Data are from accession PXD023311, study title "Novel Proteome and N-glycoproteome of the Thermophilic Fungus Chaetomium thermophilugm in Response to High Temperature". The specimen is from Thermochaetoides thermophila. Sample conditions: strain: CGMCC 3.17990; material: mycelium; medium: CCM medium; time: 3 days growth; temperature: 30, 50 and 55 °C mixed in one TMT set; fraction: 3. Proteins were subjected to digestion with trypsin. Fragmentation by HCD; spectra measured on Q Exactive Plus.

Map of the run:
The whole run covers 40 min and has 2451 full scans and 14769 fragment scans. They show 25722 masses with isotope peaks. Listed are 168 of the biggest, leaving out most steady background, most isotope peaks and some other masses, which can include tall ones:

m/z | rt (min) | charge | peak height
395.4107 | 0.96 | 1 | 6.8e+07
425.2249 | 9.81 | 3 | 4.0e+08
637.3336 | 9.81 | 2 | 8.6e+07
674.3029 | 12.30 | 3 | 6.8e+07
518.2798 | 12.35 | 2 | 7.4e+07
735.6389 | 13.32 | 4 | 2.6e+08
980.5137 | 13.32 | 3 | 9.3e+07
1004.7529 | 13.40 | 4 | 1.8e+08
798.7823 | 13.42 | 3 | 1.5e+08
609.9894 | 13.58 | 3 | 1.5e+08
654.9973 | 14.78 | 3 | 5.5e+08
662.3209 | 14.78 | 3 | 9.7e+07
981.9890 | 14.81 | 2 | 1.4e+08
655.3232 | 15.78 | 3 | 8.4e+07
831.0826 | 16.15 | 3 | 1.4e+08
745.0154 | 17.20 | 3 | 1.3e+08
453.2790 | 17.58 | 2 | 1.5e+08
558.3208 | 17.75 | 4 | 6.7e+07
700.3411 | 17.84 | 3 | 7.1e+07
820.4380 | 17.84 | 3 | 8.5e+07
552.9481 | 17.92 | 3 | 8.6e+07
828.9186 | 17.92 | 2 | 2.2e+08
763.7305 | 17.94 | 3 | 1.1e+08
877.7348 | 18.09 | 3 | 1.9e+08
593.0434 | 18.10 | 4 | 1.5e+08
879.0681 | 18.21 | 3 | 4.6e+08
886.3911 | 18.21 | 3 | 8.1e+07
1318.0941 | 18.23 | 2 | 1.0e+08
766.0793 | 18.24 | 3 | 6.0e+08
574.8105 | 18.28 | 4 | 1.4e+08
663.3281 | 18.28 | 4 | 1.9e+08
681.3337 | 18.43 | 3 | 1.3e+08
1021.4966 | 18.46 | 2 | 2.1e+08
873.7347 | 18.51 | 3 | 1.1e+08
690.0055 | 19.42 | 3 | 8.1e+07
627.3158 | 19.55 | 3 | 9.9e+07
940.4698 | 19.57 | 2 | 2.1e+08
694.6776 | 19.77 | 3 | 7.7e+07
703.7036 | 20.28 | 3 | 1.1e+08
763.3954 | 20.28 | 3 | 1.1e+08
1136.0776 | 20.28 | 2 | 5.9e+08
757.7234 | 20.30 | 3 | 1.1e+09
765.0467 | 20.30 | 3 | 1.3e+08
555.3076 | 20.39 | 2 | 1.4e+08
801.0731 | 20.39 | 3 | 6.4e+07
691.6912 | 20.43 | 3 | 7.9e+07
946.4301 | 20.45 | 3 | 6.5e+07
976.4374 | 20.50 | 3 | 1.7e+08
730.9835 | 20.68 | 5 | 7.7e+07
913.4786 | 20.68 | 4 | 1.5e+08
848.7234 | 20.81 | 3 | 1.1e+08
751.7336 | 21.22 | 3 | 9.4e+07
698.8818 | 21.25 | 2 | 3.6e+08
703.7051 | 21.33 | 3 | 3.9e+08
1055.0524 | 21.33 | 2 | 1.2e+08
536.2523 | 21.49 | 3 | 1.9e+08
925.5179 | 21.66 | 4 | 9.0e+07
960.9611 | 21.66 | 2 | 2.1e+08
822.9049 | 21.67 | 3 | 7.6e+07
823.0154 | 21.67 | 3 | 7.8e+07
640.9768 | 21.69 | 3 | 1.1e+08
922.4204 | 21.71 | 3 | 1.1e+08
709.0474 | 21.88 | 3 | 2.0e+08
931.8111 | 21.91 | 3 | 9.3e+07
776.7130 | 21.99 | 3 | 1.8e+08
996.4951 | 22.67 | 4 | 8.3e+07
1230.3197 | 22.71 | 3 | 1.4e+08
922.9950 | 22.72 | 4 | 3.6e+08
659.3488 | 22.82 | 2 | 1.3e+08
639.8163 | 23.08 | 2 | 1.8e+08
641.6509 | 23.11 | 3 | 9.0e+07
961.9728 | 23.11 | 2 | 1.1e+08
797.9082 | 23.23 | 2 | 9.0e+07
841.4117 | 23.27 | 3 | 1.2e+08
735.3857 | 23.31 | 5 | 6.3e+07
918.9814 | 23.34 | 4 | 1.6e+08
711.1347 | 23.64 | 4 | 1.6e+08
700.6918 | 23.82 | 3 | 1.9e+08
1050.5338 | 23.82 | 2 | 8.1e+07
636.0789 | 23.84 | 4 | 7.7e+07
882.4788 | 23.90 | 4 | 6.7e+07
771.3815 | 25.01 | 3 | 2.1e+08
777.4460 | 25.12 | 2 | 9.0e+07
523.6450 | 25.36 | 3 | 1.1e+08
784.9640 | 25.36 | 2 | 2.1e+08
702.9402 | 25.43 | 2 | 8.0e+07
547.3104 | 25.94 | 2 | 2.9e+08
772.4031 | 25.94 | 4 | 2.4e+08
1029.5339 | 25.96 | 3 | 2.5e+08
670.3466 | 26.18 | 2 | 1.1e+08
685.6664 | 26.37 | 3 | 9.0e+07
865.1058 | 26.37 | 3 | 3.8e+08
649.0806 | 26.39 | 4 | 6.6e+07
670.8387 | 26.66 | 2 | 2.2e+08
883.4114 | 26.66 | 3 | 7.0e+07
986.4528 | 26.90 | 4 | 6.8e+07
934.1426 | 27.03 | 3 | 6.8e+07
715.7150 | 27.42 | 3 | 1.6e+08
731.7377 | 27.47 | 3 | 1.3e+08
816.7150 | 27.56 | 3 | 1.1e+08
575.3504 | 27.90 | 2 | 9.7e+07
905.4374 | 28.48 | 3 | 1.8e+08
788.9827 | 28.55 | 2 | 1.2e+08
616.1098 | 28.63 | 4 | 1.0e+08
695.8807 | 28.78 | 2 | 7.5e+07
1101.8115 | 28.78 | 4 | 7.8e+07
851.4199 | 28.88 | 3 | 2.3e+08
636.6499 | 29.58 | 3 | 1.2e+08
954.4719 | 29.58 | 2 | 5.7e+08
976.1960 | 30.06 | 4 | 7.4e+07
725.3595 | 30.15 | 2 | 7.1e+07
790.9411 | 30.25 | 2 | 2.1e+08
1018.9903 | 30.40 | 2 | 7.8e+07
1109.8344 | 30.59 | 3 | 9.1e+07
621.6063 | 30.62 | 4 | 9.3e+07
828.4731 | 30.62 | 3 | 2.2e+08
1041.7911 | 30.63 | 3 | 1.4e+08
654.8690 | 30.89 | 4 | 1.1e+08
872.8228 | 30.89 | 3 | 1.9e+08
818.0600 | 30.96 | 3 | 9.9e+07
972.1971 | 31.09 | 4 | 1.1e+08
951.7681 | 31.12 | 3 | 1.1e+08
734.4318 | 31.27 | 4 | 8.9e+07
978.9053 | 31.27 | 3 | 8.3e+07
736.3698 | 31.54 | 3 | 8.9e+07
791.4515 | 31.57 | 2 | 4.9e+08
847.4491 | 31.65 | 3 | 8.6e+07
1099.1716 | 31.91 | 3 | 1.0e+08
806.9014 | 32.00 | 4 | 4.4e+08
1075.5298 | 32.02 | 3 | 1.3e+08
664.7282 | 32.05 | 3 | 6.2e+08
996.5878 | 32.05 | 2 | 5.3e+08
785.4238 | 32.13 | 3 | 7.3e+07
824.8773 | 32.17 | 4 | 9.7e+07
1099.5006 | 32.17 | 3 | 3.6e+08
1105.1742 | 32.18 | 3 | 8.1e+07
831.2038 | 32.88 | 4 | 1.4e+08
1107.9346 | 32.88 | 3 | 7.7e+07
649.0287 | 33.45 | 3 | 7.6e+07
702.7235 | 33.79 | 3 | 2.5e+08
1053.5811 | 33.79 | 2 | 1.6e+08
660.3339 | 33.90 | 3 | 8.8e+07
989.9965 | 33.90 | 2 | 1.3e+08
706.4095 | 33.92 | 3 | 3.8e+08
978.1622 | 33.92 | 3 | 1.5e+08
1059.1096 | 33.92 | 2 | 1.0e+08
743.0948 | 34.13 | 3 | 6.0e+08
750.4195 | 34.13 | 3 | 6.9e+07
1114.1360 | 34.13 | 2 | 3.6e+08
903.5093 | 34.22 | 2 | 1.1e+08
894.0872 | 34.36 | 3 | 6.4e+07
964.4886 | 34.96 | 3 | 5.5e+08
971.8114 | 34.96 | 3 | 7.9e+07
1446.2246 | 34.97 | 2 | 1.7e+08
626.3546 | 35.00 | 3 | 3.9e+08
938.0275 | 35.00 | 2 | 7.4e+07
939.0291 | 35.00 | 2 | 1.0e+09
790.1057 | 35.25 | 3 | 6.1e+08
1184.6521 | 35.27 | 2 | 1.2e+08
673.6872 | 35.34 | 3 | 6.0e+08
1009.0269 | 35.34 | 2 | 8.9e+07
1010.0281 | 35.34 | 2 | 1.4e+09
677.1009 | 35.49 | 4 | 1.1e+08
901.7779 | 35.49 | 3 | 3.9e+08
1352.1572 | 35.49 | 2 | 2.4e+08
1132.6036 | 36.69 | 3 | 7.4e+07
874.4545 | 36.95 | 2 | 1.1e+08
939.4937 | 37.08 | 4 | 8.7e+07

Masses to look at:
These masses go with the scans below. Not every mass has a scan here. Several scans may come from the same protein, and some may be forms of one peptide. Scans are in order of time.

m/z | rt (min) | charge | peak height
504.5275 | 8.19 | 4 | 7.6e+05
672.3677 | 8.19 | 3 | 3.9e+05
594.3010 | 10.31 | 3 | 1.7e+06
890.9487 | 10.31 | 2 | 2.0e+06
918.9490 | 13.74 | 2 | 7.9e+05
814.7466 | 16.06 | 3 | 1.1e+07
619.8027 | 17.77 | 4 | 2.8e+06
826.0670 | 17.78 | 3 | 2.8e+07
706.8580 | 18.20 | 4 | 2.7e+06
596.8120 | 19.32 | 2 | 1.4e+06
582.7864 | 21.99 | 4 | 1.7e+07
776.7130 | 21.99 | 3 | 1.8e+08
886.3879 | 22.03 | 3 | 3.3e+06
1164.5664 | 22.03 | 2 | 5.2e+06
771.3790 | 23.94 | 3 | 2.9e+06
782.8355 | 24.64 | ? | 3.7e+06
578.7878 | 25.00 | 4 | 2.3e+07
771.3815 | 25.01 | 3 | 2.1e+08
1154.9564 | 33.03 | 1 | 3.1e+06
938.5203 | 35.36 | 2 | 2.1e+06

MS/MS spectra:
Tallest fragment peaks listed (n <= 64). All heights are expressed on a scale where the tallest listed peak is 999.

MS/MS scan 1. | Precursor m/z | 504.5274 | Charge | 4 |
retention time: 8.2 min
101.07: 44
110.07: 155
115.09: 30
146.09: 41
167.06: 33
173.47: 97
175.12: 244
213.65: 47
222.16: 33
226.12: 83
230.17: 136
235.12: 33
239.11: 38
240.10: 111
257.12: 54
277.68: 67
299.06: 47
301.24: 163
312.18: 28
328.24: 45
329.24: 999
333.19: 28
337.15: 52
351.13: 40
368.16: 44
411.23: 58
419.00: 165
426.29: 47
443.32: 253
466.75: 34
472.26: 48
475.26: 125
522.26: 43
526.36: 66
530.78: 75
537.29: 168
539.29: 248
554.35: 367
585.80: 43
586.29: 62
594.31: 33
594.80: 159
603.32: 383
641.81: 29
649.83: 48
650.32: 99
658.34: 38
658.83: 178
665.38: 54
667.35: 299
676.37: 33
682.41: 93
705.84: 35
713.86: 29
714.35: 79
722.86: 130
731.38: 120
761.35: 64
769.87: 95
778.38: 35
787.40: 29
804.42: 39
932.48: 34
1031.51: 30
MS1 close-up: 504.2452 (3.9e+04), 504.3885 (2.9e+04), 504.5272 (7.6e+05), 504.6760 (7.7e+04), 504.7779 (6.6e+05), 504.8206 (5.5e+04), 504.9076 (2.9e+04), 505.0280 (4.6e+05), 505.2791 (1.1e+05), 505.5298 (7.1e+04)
Peak annotations: 175.12: y(1), 312.18: y(2), 537.29: y(4), 411.23: y(6)^2, 475.26: y(7)^2, 539.29: y(8)^2, 603.32: y(9)^2, 667.35: y(10)^2, 731.38: y(11)^2, 329.24: b(1), 426.29: b(2), 554.35: b(3), 682.41: b(4), 676.37: y(5)-17, 804.42: y(6)-17, 932.48: y(7)-17, 466.75: y(7)-17^2, 530.78: y(8)-17^2, 594.80: y(9)-17^2, 658.83: y(10)-17^2, 722.86: y(11)-17^2, 665.38: b(4)-17, 301.24: a(1), 526.36: a(3), 226.12: internal PQ, 257.12: internal QQ, 101.07: Q immonium, 110.07: H immonium, 230.17: tag ion
Best candidate: (+229.16)-VPQQQQQQQRPQHR [99%]

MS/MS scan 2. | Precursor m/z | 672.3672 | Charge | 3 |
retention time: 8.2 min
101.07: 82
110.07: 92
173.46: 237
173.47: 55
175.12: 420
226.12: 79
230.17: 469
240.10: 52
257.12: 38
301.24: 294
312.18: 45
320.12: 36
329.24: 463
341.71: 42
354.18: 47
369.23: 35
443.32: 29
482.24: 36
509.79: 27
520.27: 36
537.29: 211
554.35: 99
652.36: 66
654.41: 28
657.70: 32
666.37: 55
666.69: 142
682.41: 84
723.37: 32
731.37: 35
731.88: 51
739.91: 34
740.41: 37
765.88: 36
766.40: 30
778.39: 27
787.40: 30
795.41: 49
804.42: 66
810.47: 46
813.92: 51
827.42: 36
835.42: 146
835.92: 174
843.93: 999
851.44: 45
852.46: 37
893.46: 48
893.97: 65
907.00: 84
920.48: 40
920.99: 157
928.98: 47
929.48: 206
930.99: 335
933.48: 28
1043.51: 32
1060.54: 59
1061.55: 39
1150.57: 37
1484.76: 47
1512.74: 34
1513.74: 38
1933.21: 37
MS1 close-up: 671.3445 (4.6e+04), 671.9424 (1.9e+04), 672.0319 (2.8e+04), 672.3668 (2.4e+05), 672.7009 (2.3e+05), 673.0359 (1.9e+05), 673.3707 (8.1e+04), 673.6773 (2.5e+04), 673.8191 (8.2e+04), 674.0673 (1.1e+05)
Same neutral mass as scan 1, at another charge and at about the same time. Shared peaks include scan 1's b(1), b(3), b(4), y(1), y(2), y(4) and y(11)^2.
Peak annotations: 175.12: y(1), 312.18: y(2), 537.29: y(4), 731.37: y(11)^2, 795.41: y(12)^2, 843.93: y(13)^2, 329.24: b(1), 554.35: b(3), 682.41: b(4), 810.47: b(5), 739.91: b(10)^2, 852.46: b(12)^2, 920.99: b(13)^2, 520.27: y(4)-17, 804.42: y(6)-17, 1060.54: y(8)-17, 835.42: y(13)-17^2, 301.24: a(1), 654.41: a(4), 666.37: precursor-18^3, 666.69: precursor-17^3, 226.12: internal PQ, 257.12: internal QQ, 354.18: internal PQQ, 482.24: internal PQQQ, 101.07: Q immonium, 110.07: H immonium, 230.17: tag ion, 731.88: y(11)^2 iso1, 740.41: b(10)^2 iso1, 835.92: y(13)-17^2 iso1
Best candidate: (+229.16)-VPQQQQQQQRPQHR [99%]

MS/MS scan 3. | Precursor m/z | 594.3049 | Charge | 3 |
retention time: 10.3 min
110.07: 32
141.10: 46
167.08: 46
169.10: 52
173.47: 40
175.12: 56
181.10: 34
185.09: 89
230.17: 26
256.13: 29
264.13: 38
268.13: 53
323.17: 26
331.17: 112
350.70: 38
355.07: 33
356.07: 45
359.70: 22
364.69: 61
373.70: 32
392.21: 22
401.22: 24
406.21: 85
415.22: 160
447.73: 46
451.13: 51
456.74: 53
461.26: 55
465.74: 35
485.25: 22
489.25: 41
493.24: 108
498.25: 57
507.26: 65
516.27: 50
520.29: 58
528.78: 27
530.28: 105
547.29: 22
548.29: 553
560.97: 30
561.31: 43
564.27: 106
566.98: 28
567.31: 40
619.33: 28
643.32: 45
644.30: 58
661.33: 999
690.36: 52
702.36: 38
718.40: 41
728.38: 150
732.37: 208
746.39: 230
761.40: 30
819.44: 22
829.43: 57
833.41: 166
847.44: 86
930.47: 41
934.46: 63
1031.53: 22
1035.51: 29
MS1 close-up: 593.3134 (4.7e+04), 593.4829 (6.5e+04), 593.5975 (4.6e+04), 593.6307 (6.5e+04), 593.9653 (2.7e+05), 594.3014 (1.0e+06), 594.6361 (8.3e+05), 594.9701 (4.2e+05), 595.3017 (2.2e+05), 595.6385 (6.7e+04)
Peak annotations: 175.12: y(1), 406.21: y(4), 493.24: y(5), 564.27: y(6), 661.33: y(7), 331.17: y(7)^2, 732.37: y(8), 833.41: y(9), 934.46: y(10), 1035.51: y(11), 461.26: b(3), 548.29: b(4), 746.39: b(6), 847.44: b(7), 643.32: y(7)-18, 644.30: y(7)-17, 530.28: b(4)-18, 728.38: b(6)-18, 829.43: b(7)-18, 930.47: b(8)-18, 1031.53: b(9)-18, 520.29: a(4), 718.40: a(6), 819.44: a(7), 141.10: internal AP-28, 167.08: internal SP-18, 169.10: internal AP, 185.09: internal SP, 256.13: internal PAS, 230.17: tag ion
Best candidate: (+229.16)-SSGSPTTTTAPASSGSR [90%]

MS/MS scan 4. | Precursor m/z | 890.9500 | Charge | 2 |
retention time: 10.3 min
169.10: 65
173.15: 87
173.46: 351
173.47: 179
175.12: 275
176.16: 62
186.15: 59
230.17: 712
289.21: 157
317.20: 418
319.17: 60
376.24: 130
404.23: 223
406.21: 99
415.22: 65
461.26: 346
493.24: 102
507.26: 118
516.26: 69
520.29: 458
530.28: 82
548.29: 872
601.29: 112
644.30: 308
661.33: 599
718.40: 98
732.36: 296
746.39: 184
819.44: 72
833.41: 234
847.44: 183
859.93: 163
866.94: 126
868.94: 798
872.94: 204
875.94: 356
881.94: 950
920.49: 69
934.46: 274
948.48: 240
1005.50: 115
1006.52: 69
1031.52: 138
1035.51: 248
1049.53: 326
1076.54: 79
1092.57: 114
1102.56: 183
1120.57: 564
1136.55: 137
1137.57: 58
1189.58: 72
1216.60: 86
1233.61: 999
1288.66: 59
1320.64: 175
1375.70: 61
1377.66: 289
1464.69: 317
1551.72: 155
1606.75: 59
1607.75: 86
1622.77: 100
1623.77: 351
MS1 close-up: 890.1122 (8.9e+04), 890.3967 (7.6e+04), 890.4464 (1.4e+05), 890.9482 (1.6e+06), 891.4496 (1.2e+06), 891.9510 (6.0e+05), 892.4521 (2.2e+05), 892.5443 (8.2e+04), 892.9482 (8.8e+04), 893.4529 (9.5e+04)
Same neutral mass as scan 3, in a different charge state and at about the same time. The peaks in common include scan 3's y(1), y(4), y(5), y(7), y(8), y(9), y(10) and y(11).
Peak annotations: 175.12: y(1), 319.17: y(3), 406.21: y(4), 493.24: y(5), 661.33: y(7), 732.36: y(8), 833.41: y(9), 934.46: y(10), 1035.51: y(11), 1136.55: y(12), 1233.61: y(13), 1320.64: y(14), 1377.66: y(15), 1464.69: y(16), 317.20: b(1), 404.23: b(2), 461.26: b(3), 548.29: b(4), 746.39: b(6), 847.44: b(7), 948.48: b(8), 1049.53: b(9), 1120.57: b(10), 1288.66: b(12), 1375.70: b(13), 644.30: y(7)-17, 530.28: b(4)-18, 1031.52: b(9)-18, 1102.56: b(10)-18, 289.21: a(1), 376.24: a(2), 520.29: a(4), 718.40: a(6), 819.44: a(7), 920.49: a(8), 1092.57: a(10), 881.94: precursor-18^2, 169.10: internal AP, 230.17: tag ion
Best candidate: (+229.16)-SSGSPTTTTAPASSGSR [99%]

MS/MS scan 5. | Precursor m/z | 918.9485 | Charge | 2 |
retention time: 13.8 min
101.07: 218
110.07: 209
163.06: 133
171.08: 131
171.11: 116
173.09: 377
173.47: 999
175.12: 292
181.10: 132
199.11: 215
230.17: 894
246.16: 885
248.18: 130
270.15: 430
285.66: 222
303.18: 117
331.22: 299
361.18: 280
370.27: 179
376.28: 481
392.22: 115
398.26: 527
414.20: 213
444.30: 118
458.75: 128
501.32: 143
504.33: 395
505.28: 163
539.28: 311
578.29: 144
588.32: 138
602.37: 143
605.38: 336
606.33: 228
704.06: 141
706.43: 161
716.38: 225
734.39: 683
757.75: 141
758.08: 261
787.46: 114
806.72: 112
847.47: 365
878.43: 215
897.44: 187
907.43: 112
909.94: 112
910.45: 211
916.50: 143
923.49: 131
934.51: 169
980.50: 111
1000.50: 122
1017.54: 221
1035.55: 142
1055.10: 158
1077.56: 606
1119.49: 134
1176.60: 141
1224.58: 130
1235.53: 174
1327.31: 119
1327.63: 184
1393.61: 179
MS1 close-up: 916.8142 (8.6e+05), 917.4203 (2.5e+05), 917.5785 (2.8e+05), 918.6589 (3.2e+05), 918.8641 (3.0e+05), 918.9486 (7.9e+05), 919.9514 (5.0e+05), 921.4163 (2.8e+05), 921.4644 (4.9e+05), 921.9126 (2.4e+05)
Peak annotations: 175.12: y(1), 246.16: y(2), 361.18: y(3), 1235.53: y(14), 1393.61: y(16), 331.22: b(1), 444.30: b(2), 501.32: b(3), 602.37: b(4), 787.46: b(7), 1176.60: b(11), 909.94: precursor-18^2, 910.45: precursor-17^2, 101.07: Q immonium, 230.17: tag ion
Best candidate: (+229.16)-TLGTAGGSSSQGGADDAR [99%]

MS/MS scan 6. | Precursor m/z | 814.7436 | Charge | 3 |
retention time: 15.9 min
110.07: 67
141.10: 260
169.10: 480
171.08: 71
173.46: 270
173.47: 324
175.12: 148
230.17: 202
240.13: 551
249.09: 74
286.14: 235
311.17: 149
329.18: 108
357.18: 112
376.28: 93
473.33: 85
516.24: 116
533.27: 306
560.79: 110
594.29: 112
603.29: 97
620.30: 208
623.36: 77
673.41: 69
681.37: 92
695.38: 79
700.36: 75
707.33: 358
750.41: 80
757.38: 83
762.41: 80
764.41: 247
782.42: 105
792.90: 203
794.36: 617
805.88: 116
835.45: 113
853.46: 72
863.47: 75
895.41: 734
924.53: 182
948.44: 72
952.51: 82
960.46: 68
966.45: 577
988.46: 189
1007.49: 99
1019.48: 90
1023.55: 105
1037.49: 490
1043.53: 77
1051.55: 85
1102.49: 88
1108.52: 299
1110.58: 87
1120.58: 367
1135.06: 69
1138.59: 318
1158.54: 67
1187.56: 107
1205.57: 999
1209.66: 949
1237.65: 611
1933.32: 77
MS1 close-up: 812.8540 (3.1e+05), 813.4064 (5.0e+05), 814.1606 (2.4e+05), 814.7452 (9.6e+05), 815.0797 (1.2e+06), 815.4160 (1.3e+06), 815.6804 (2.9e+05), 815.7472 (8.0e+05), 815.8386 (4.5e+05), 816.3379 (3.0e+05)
Peak annotations: 175.12: y(1), 533.27: y(5), 620.30: y(6), 707.33: y(7), 794.36: y(8), 895.41: y(9), 966.45: y(10), 1037.49: y(11), 1108.52: y(12), 1205.57: y(13), 603.29: y(13)^2, 1043.53: y(22)^2, 286.14: b(3), 357.18: b(4), 681.37: b(7), 1051.55: b(11), 1138.59: b(12), 1237.65: b(13), 516.24: y(5)-17, 948.44: y(10)-18, 1019.48: y(11)-18, 1187.56: y(13)-18, 594.29: y(13)-18^2, 1120.58: b(12)-18, 560.79: b(12)-18^2, 329.18: a(4), 1023.55: a(11), 1209.66: a(13), 141.10: internal AP-28, 169.10: internal AP, 240.13: internal APA, 311.17: internal PAAA
Best candidate: LGDAPARPSSVSVPAAATSSSPSSSR [99%]

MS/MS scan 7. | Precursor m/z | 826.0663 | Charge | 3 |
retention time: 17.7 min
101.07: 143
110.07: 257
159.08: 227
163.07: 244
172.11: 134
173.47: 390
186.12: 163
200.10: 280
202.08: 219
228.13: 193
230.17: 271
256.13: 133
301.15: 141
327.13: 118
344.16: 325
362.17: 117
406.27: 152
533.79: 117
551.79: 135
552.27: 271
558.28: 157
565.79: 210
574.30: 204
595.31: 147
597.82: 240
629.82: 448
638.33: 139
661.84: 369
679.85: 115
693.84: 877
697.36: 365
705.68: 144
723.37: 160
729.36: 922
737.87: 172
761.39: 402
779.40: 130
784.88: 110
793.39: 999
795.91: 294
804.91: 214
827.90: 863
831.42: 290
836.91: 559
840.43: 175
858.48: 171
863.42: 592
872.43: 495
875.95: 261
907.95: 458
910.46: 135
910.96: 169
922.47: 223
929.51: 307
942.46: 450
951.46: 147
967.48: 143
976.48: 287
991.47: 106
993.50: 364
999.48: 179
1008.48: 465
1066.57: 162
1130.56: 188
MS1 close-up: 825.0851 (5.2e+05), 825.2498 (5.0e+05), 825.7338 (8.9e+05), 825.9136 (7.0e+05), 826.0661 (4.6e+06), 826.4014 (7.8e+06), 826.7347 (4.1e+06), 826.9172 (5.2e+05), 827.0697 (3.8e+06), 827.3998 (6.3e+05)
Peak annotations: 163.07: y(2), 362.17: y(4), 595.31: b(3), 723.37: b(4), 922.47: b(6), 993.50: b(7), 1130.56: b(8), 565.79: b(8)^2, 629.82: b(9)^2, 693.84: b(10)^2, 729.36: b(11)^2, 793.39: b(12)^2, 836.91: b(13)^2, 872.43: b(14)^2, 907.95: b(15)^2, 951.46: b(16)^2, 1008.48: b(17)^2, 344.16: y(4)-18, 929.51: b(7)-64, 976.48: b(7)-17, 1066.57: b(8)-64, 784.88: b(12)-17^2, 827.90: b(13)-18^2, 863.42: b(14)-18^2, 942.46: b(16)-18^2, 999.48: b(17)-18^2, 159.08: internal SA, 172.11: internal AQ-28, 200.10: internal AQ, 202.08: internal SN, 228.13: internal VQ, 301.15: internal SNV, 101.07: Q immonium, 110.07: H immonium, 230.17: tag ion
Best candidate: (+229.16)-M(+15.99)FAQAQAHQQAQSAASNVQASG [99%]

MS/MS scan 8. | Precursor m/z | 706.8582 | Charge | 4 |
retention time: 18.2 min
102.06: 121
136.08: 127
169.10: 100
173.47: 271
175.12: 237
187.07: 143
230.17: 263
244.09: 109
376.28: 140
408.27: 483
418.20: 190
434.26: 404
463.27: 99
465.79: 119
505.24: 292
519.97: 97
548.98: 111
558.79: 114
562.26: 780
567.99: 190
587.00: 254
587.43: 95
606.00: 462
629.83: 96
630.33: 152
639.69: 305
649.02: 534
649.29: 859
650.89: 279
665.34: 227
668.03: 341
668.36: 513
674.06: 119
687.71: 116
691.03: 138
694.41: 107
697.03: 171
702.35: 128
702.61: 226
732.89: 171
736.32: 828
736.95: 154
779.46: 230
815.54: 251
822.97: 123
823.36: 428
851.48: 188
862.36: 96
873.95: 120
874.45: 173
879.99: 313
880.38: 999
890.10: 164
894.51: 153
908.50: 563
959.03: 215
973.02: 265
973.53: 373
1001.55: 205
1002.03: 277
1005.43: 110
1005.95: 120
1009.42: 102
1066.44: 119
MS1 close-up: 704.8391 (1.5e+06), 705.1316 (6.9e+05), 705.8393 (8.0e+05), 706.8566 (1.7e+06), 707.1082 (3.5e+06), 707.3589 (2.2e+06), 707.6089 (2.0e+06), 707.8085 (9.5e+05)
Peak annotations: 175.12: y(1), 418.20: y(4), 505.24: y(5), 562.26: y(6), 649.29: y(7), 736.32: y(8), 823.36: y(9), 880.38: y(10), 1009.42: y(11), 1066.44: y(12), 587.43: b(1), 815.54: b(3), 408.27: b(3)^2, 465.79: b(4)^2, 650.89: b(7)^2, 434.26: b(7)^3, 694.41: b(8)^2, 463.27: b(8)^3, 779.46: b(10)^2, 519.97: b(10)^3, 822.97: b(11)^2, 548.98: b(11)^3, 851.48: b(12)^2, 567.99: b(12)^3, 879.99: b(13)^2, 587.00: b(13)^3, 908.50: b(14)^2, 606.00: b(14)^3, 973.02: b(15)^2, 649.02: b(15)^3, 668.03: b(16)^3, 697.03: b(17)^3, 862.36: y(10)-18, 702.35: precursor-18^4, 702.61: precursor-17^4, 187.07: internal GE, 244.09: internal GGE, 102.06: E immonium, 230.17: tag ion, 668.36: b(16)^3 iso1, 973.53: b(15)^2 iso1
Best candidate: (+229.16)-K(+229.16)LN(+0.98)DRVDSIGSGGGEGSSSGSGGER [99%]

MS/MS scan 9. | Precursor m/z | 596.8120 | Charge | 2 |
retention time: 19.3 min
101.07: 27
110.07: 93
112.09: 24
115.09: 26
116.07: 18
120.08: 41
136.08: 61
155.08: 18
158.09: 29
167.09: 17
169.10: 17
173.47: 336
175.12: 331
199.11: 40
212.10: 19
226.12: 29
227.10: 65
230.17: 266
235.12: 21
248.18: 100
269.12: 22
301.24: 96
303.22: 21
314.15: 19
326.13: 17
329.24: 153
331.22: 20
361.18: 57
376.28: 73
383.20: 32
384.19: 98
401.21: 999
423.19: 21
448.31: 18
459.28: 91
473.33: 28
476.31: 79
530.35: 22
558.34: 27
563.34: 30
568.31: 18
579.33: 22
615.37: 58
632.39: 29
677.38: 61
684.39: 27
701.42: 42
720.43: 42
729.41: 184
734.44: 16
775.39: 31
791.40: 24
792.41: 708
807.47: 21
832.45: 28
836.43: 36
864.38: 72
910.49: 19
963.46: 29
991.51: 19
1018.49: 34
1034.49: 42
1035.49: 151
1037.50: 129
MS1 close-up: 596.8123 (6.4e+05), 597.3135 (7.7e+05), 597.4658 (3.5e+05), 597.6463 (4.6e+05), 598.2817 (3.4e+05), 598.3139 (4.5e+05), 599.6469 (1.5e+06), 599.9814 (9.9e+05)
Peak annotations: 175.12: y(1), 401.21: y(3), 864.38: y(7), 329.24: b(1), 476.31: b(2), 563.34: b(3), 677.38: b(4), 792.41: b(5), 1018.49: b(7), 158.09: y(1)-17, 383.20: y(3)-18, 384.19: y(3)-17, 775.39: b(5)-17, 301.24: a(1), 448.31: a(2), 199.11: internal PE-28, 227.10: internal PE, 112.09: R-17 immonium, 120.08: F immonium, 230.17: tag ion
Best candidate: (+229.16)-VFSNDPER [98%]

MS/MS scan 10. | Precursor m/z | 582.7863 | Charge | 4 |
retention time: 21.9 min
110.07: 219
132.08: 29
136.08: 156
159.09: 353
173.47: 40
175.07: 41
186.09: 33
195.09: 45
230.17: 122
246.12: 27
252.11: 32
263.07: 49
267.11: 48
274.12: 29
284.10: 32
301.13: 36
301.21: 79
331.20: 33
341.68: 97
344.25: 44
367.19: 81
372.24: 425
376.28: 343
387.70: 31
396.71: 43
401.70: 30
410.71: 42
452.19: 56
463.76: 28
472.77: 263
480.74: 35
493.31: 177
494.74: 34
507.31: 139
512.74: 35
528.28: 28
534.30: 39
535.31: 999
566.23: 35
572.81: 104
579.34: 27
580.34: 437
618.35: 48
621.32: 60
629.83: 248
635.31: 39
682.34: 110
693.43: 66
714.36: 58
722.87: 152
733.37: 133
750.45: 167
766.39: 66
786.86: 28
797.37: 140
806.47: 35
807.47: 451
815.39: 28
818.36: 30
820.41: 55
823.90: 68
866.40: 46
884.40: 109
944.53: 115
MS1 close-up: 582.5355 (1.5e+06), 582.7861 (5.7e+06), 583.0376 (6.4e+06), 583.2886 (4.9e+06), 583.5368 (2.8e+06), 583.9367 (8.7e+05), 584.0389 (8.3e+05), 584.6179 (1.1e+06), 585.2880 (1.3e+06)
Peak annotations: 376.28: y(1), 301.21: b(1), 372.24: b(2), 535.31: b(3), 682.34: b(4), 797.37: b(5), 884.40: b(6), 818.36: b(13)^2, 618.35: b(4)-64, 733.37: b(5)-64, 820.41: b(6)-64, 866.40: b(6)-18, 344.25: a(2), 507.31: a(3), 186.09: internal NA, 195.09: internal HG, 246.12: internal SW-28, 252.11: internal HGG, 263.07: internal M(+15.99)D, 267.11: internal EH, 274.12: internal SW, 301.13: internal WN, 452.19: internal NAEH, 110.07: H immonium, 136.08: Y immonium, 159.09: W immonium, 230.17: tag ion
Best candidate: (+229.16)-AAYM(+15.99)DSWNAEHGGISN(+0.98)K(+229.16) at M+2 [60%]; or (+229.16)-AAYM(+15.99)DSWN(+0.98)AEHGGISNK(+229.16) at M+2 [15%]; or (+229.16)-AAYM(+15.99)DSWNAEHGGISNK(+229.16) at M+3 [15%]
The extra dalton could be deamidation or an isotope peak.

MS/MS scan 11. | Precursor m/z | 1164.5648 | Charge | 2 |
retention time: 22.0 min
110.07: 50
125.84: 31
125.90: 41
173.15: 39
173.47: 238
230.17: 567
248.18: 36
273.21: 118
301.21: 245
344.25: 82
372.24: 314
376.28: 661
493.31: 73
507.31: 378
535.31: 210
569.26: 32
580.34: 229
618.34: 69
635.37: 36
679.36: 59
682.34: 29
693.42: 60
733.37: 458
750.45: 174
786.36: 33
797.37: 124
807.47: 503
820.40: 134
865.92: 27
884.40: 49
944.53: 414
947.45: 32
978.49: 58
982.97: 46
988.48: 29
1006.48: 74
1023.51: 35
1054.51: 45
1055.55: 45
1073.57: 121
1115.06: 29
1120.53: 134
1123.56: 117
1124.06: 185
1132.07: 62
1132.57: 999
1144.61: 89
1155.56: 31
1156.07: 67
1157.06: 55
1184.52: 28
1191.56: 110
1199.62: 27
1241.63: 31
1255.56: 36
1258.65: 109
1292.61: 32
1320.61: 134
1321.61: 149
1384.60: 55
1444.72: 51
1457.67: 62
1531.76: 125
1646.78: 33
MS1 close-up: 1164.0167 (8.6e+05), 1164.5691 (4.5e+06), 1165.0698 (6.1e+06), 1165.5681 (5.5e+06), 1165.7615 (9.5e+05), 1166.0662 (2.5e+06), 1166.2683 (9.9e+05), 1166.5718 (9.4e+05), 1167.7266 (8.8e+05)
Peak annotations: 376.28: y(1), 301.21: b(1), 372.24: b(2), 535.31: b(3), 682.34: b(4), 797.37: b(5), 884.40: b(6), 1184.52: b(8), 1255.56: b(9), 1384.60: b(10), 618.34: b(4)-64, 733.37: b(5)-64, 820.40: b(6)-64, 1006.48: b(7)-64, 1120.53: b(8)-64, 1191.56: b(9)-64, 1320.61: b(10)-64, 1457.67: b(11)-64, 273.21: a(1), 344.25: a(2), 507.31: a(3), 110.07: H immonium, 230.17: tag ion, 1321.61: b(10)-64 iso1
Best candidate: (+229.16)-AAYM(+15.99)DSWNAEHGGISN(+0.98)K(+229.16) at M+2 [85%]; or (+229.16)-AAYM(+15.99)DSWNAEHGGISNK(+229.16) at M+3 [5%]
The extra dalton could be deamidation or an isotope peak.

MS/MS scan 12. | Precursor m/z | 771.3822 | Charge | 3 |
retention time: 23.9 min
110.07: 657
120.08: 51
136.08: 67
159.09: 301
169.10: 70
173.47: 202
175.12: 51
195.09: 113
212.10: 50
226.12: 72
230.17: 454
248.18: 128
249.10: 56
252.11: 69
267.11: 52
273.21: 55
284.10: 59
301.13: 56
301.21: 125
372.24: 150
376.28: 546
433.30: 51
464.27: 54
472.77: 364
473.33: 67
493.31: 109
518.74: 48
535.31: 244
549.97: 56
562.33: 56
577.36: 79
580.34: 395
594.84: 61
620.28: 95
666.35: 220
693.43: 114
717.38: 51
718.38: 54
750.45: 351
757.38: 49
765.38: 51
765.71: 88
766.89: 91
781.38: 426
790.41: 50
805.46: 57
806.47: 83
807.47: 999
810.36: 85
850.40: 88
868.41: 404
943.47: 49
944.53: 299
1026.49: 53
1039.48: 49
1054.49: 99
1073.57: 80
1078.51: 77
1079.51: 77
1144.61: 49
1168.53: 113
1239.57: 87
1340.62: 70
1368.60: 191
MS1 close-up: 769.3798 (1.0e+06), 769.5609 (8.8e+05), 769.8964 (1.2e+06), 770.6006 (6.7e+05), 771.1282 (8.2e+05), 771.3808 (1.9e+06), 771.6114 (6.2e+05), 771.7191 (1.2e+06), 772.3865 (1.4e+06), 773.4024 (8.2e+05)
Peak annotations: 376.28: y(1), 805.46: y(6), 765.38: y(12)^2, 301.21: b(1), 372.24: b(2), 535.31: b(3), 666.35: b(4), 781.38: b(5), 868.41: b(6), 1054.49: b(7), 1168.53: b(8), 1239.57: b(9), 1368.60: b(10), 810.36: b(13)^2, 850.40: b(6)-18, 273.21: a(1), 1026.49: a(7), 1340.62: a(10), 195.09: internal HG, 249.10: internal EH-18, 252.11: internal HGG, 267.11: internal EH, 301.13: internal WN, 110.07: H immonium, 136.08: Y immonium, 159.09: W immonium, 230.17: tag ion, 806.47: y(6) iso1, 807.47: y(6) iso2
Best candidate: (+229.16)-AAYMDSWNAEHGGISN(+0.98)K(+229.16) at M+2 [90%]

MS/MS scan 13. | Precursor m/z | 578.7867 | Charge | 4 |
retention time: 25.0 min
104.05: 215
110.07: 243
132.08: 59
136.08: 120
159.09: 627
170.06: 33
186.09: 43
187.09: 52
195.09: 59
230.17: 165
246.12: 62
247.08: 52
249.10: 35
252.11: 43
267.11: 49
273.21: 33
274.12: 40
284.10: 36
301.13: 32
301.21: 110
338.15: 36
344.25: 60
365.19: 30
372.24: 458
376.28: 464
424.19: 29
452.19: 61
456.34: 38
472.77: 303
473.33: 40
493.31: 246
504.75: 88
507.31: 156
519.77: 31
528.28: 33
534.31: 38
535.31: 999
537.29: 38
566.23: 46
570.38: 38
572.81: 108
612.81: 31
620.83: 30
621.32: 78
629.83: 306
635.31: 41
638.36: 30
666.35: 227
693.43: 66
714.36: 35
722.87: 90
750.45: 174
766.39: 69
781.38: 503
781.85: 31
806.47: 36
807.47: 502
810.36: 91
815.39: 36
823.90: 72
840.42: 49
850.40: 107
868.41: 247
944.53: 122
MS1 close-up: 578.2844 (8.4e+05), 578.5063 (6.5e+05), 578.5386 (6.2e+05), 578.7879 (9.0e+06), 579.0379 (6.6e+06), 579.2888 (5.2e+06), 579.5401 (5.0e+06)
Peak annotations: 376.28: y(1), 301.21: b(1), 372.24: b(2), 535.31: b(3), 666.35: b(4), 781.38: b(5), 868.41: b(6), 781.85: b(12)^2, 810.36: b(13)^2, 850.40: b(6)-18, 273.21: a(1), 344.25: a(2), 507.31: a(3), 638.36: a(4), 840.42: a(6), 186.09: internal NA, 195.09: internal HG, 246.12: internal SW-28, 247.08: internal MD, 249.10: internal EH-18, 252.11: internal HGG, 267.11: internal EH, 274.12: internal SW, 301.13: internal WN, 338.15: internal AEH, 365.19: internal HGGI, 452.19: internal NAEH, 104.05: M immonium, 110.07: H immonium, 136.08: Y immonium, 159.09: W immonium, 230.17: tag ion
Best candidate: (+229.16)-AAYMDSWNAEHGGISN(+0.98)K(+229.16) at M+2 [85%]

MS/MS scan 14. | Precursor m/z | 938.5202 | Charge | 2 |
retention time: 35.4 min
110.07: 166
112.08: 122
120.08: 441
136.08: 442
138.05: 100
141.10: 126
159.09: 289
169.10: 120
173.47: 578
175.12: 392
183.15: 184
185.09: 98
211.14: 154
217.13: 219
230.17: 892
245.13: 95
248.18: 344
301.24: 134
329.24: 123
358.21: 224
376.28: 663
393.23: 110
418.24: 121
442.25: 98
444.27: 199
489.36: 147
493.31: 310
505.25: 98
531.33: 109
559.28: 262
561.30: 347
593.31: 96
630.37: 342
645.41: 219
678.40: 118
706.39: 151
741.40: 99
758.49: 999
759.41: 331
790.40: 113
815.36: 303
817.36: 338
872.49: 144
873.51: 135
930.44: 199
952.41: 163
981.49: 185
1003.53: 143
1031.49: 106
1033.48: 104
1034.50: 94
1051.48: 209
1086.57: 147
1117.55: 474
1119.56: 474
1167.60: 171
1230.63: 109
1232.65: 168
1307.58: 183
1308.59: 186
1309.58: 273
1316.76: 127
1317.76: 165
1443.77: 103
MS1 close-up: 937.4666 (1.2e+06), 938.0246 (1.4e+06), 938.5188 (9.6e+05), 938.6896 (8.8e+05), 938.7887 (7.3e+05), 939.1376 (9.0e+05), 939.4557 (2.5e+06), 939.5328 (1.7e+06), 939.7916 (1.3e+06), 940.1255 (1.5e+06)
Peak annotations: 175.12: y(1), 645.41: y(5), 758.49: y(6), 873.51: y(7), 1316.76: y(11), 329.24: b(1), 444.27: b(2), 1117.55: b(8), 1230.63: b(9), 418.24: y(3)-17, 531.33: y(4)-17, 301.24: a(1), 358.21: internal PLF, 120.08: F immonium, 230.17: tag ion, 1317.76: y(11) iso1
Best candidate: (+229.16)-VDN(+0.98)QTLTDIPLFLR at M+1 [90%]

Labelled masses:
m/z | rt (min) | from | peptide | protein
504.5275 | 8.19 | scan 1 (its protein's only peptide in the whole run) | (+229.16)-VPQQQQQQQRPQHR | Uncharacterized protein (G0S1E9) (rests on one peptide)
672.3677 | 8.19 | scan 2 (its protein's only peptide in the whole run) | (+229.16)-VPQQQQQQQRPQHR | Uncharacterized protein (G0S1E9) (rests on one peptide)
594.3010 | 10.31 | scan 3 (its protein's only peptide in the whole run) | (+229.16)-SSGSPTTTTAPASSGSR | SH3 domain-containing protein (G0SFG8) (rests on one peptide)
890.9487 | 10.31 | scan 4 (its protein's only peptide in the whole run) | (+229.16)-SSGSPTTTTAPASSGSR | SH3 domain-containing protein (G0SFG8) (rests on one peptide)
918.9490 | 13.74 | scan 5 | (+229.16)-TLGTAGGSSSQGGADDAR | Uncharacterized protein (G0S0C9)
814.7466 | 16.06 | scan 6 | LGDAPARPSSVSVPAAATSSSPSSSR | Uncharacterized protein (G0S0C9)
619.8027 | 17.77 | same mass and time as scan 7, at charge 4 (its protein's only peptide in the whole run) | (+229.16)-M(+15.99)FAQAQAHQQAQSAASNVQASG | Terpene synthase (G0SA58) (rests on one peptide)
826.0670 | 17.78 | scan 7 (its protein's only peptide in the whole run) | (+229.16)-M(+15.99)FAQAQAHQQAQSAASNVQASG | Terpene synthase (G0SA58) (rests on one peptide)
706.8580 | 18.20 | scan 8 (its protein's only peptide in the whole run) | (+229.16)-K(+229.16)LN(+0.98)DRVDSIGSGGGEGSSSGSGGER | Putative thioredoxin protein (G0SHR8) (rests on one peptide)
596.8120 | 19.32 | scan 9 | (+229.16)-VFSNDPER | Probable alpha/beta-glucosidase agdC (G0SD45)
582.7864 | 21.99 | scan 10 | (+229.16)-AAYM(+15.99)DSWNAEHGGISN(+0.98)K(+229.16) at M+2 (uncertain) | Probable alpha/beta-glucosidase agdC (G0SD45)
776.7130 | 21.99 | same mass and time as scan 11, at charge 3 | (+229.16)-AAYM(+15.99)DSWNAEHGGISN(+0.98)K(+229.16) at M+2 | Probable alpha/beta-glucosidase agdC (G0SD45)
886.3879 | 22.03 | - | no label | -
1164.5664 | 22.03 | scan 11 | (+229.16)-AAYM(+15.99)DSWNAEHGGISN(+0.98)K(+229.16) at M+2 | Probable alpha/beta-glucosidase agdC (G0SD45)
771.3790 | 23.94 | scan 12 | (+229.16)-AAYMDSWNAEHGGISN(+0.98)K(+229.16) at M+2 | Probable alpha/beta-glucosidase agdC (G0SD45)
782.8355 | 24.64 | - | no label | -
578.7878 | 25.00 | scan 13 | (+229.16)-AAYMDSWNAEHGGISN(+0.98)K(+229.16) at M+2 | Probable alpha/beta-glucosidase agdC (G0SD45)
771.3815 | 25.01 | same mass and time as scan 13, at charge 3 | (+229.16)-AAYMDSWNAEHGGISN(+0.98)K(+229.16) at M+2 | Probable alpha/beta-glucosidase agdC (G0SD45)
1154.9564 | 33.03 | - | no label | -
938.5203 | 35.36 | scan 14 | (+229.16)-VDN(+0.98)QTLTDIPLFLR at M+1 | Probable alpha/beta-glucosidase agdC (G0SD45)

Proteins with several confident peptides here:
- Scans 5 and 6: 2 peptides of Uncharacterized protein (CTHT_0009570, G0S0C9, Chaetomium thermophilum). These scans cover residues 19-44 and 52-69 of its 128 residues.
- Scans 9, 10, 11, 12, 13 and 14: 3 peptides of Probable alpha/beta-glucosidase agdC (CTHT_0050770, G0SD45, Chaetomium thermophilum). These scans cover residues 330-337, 541-557 and 795-808 of its 926 residues.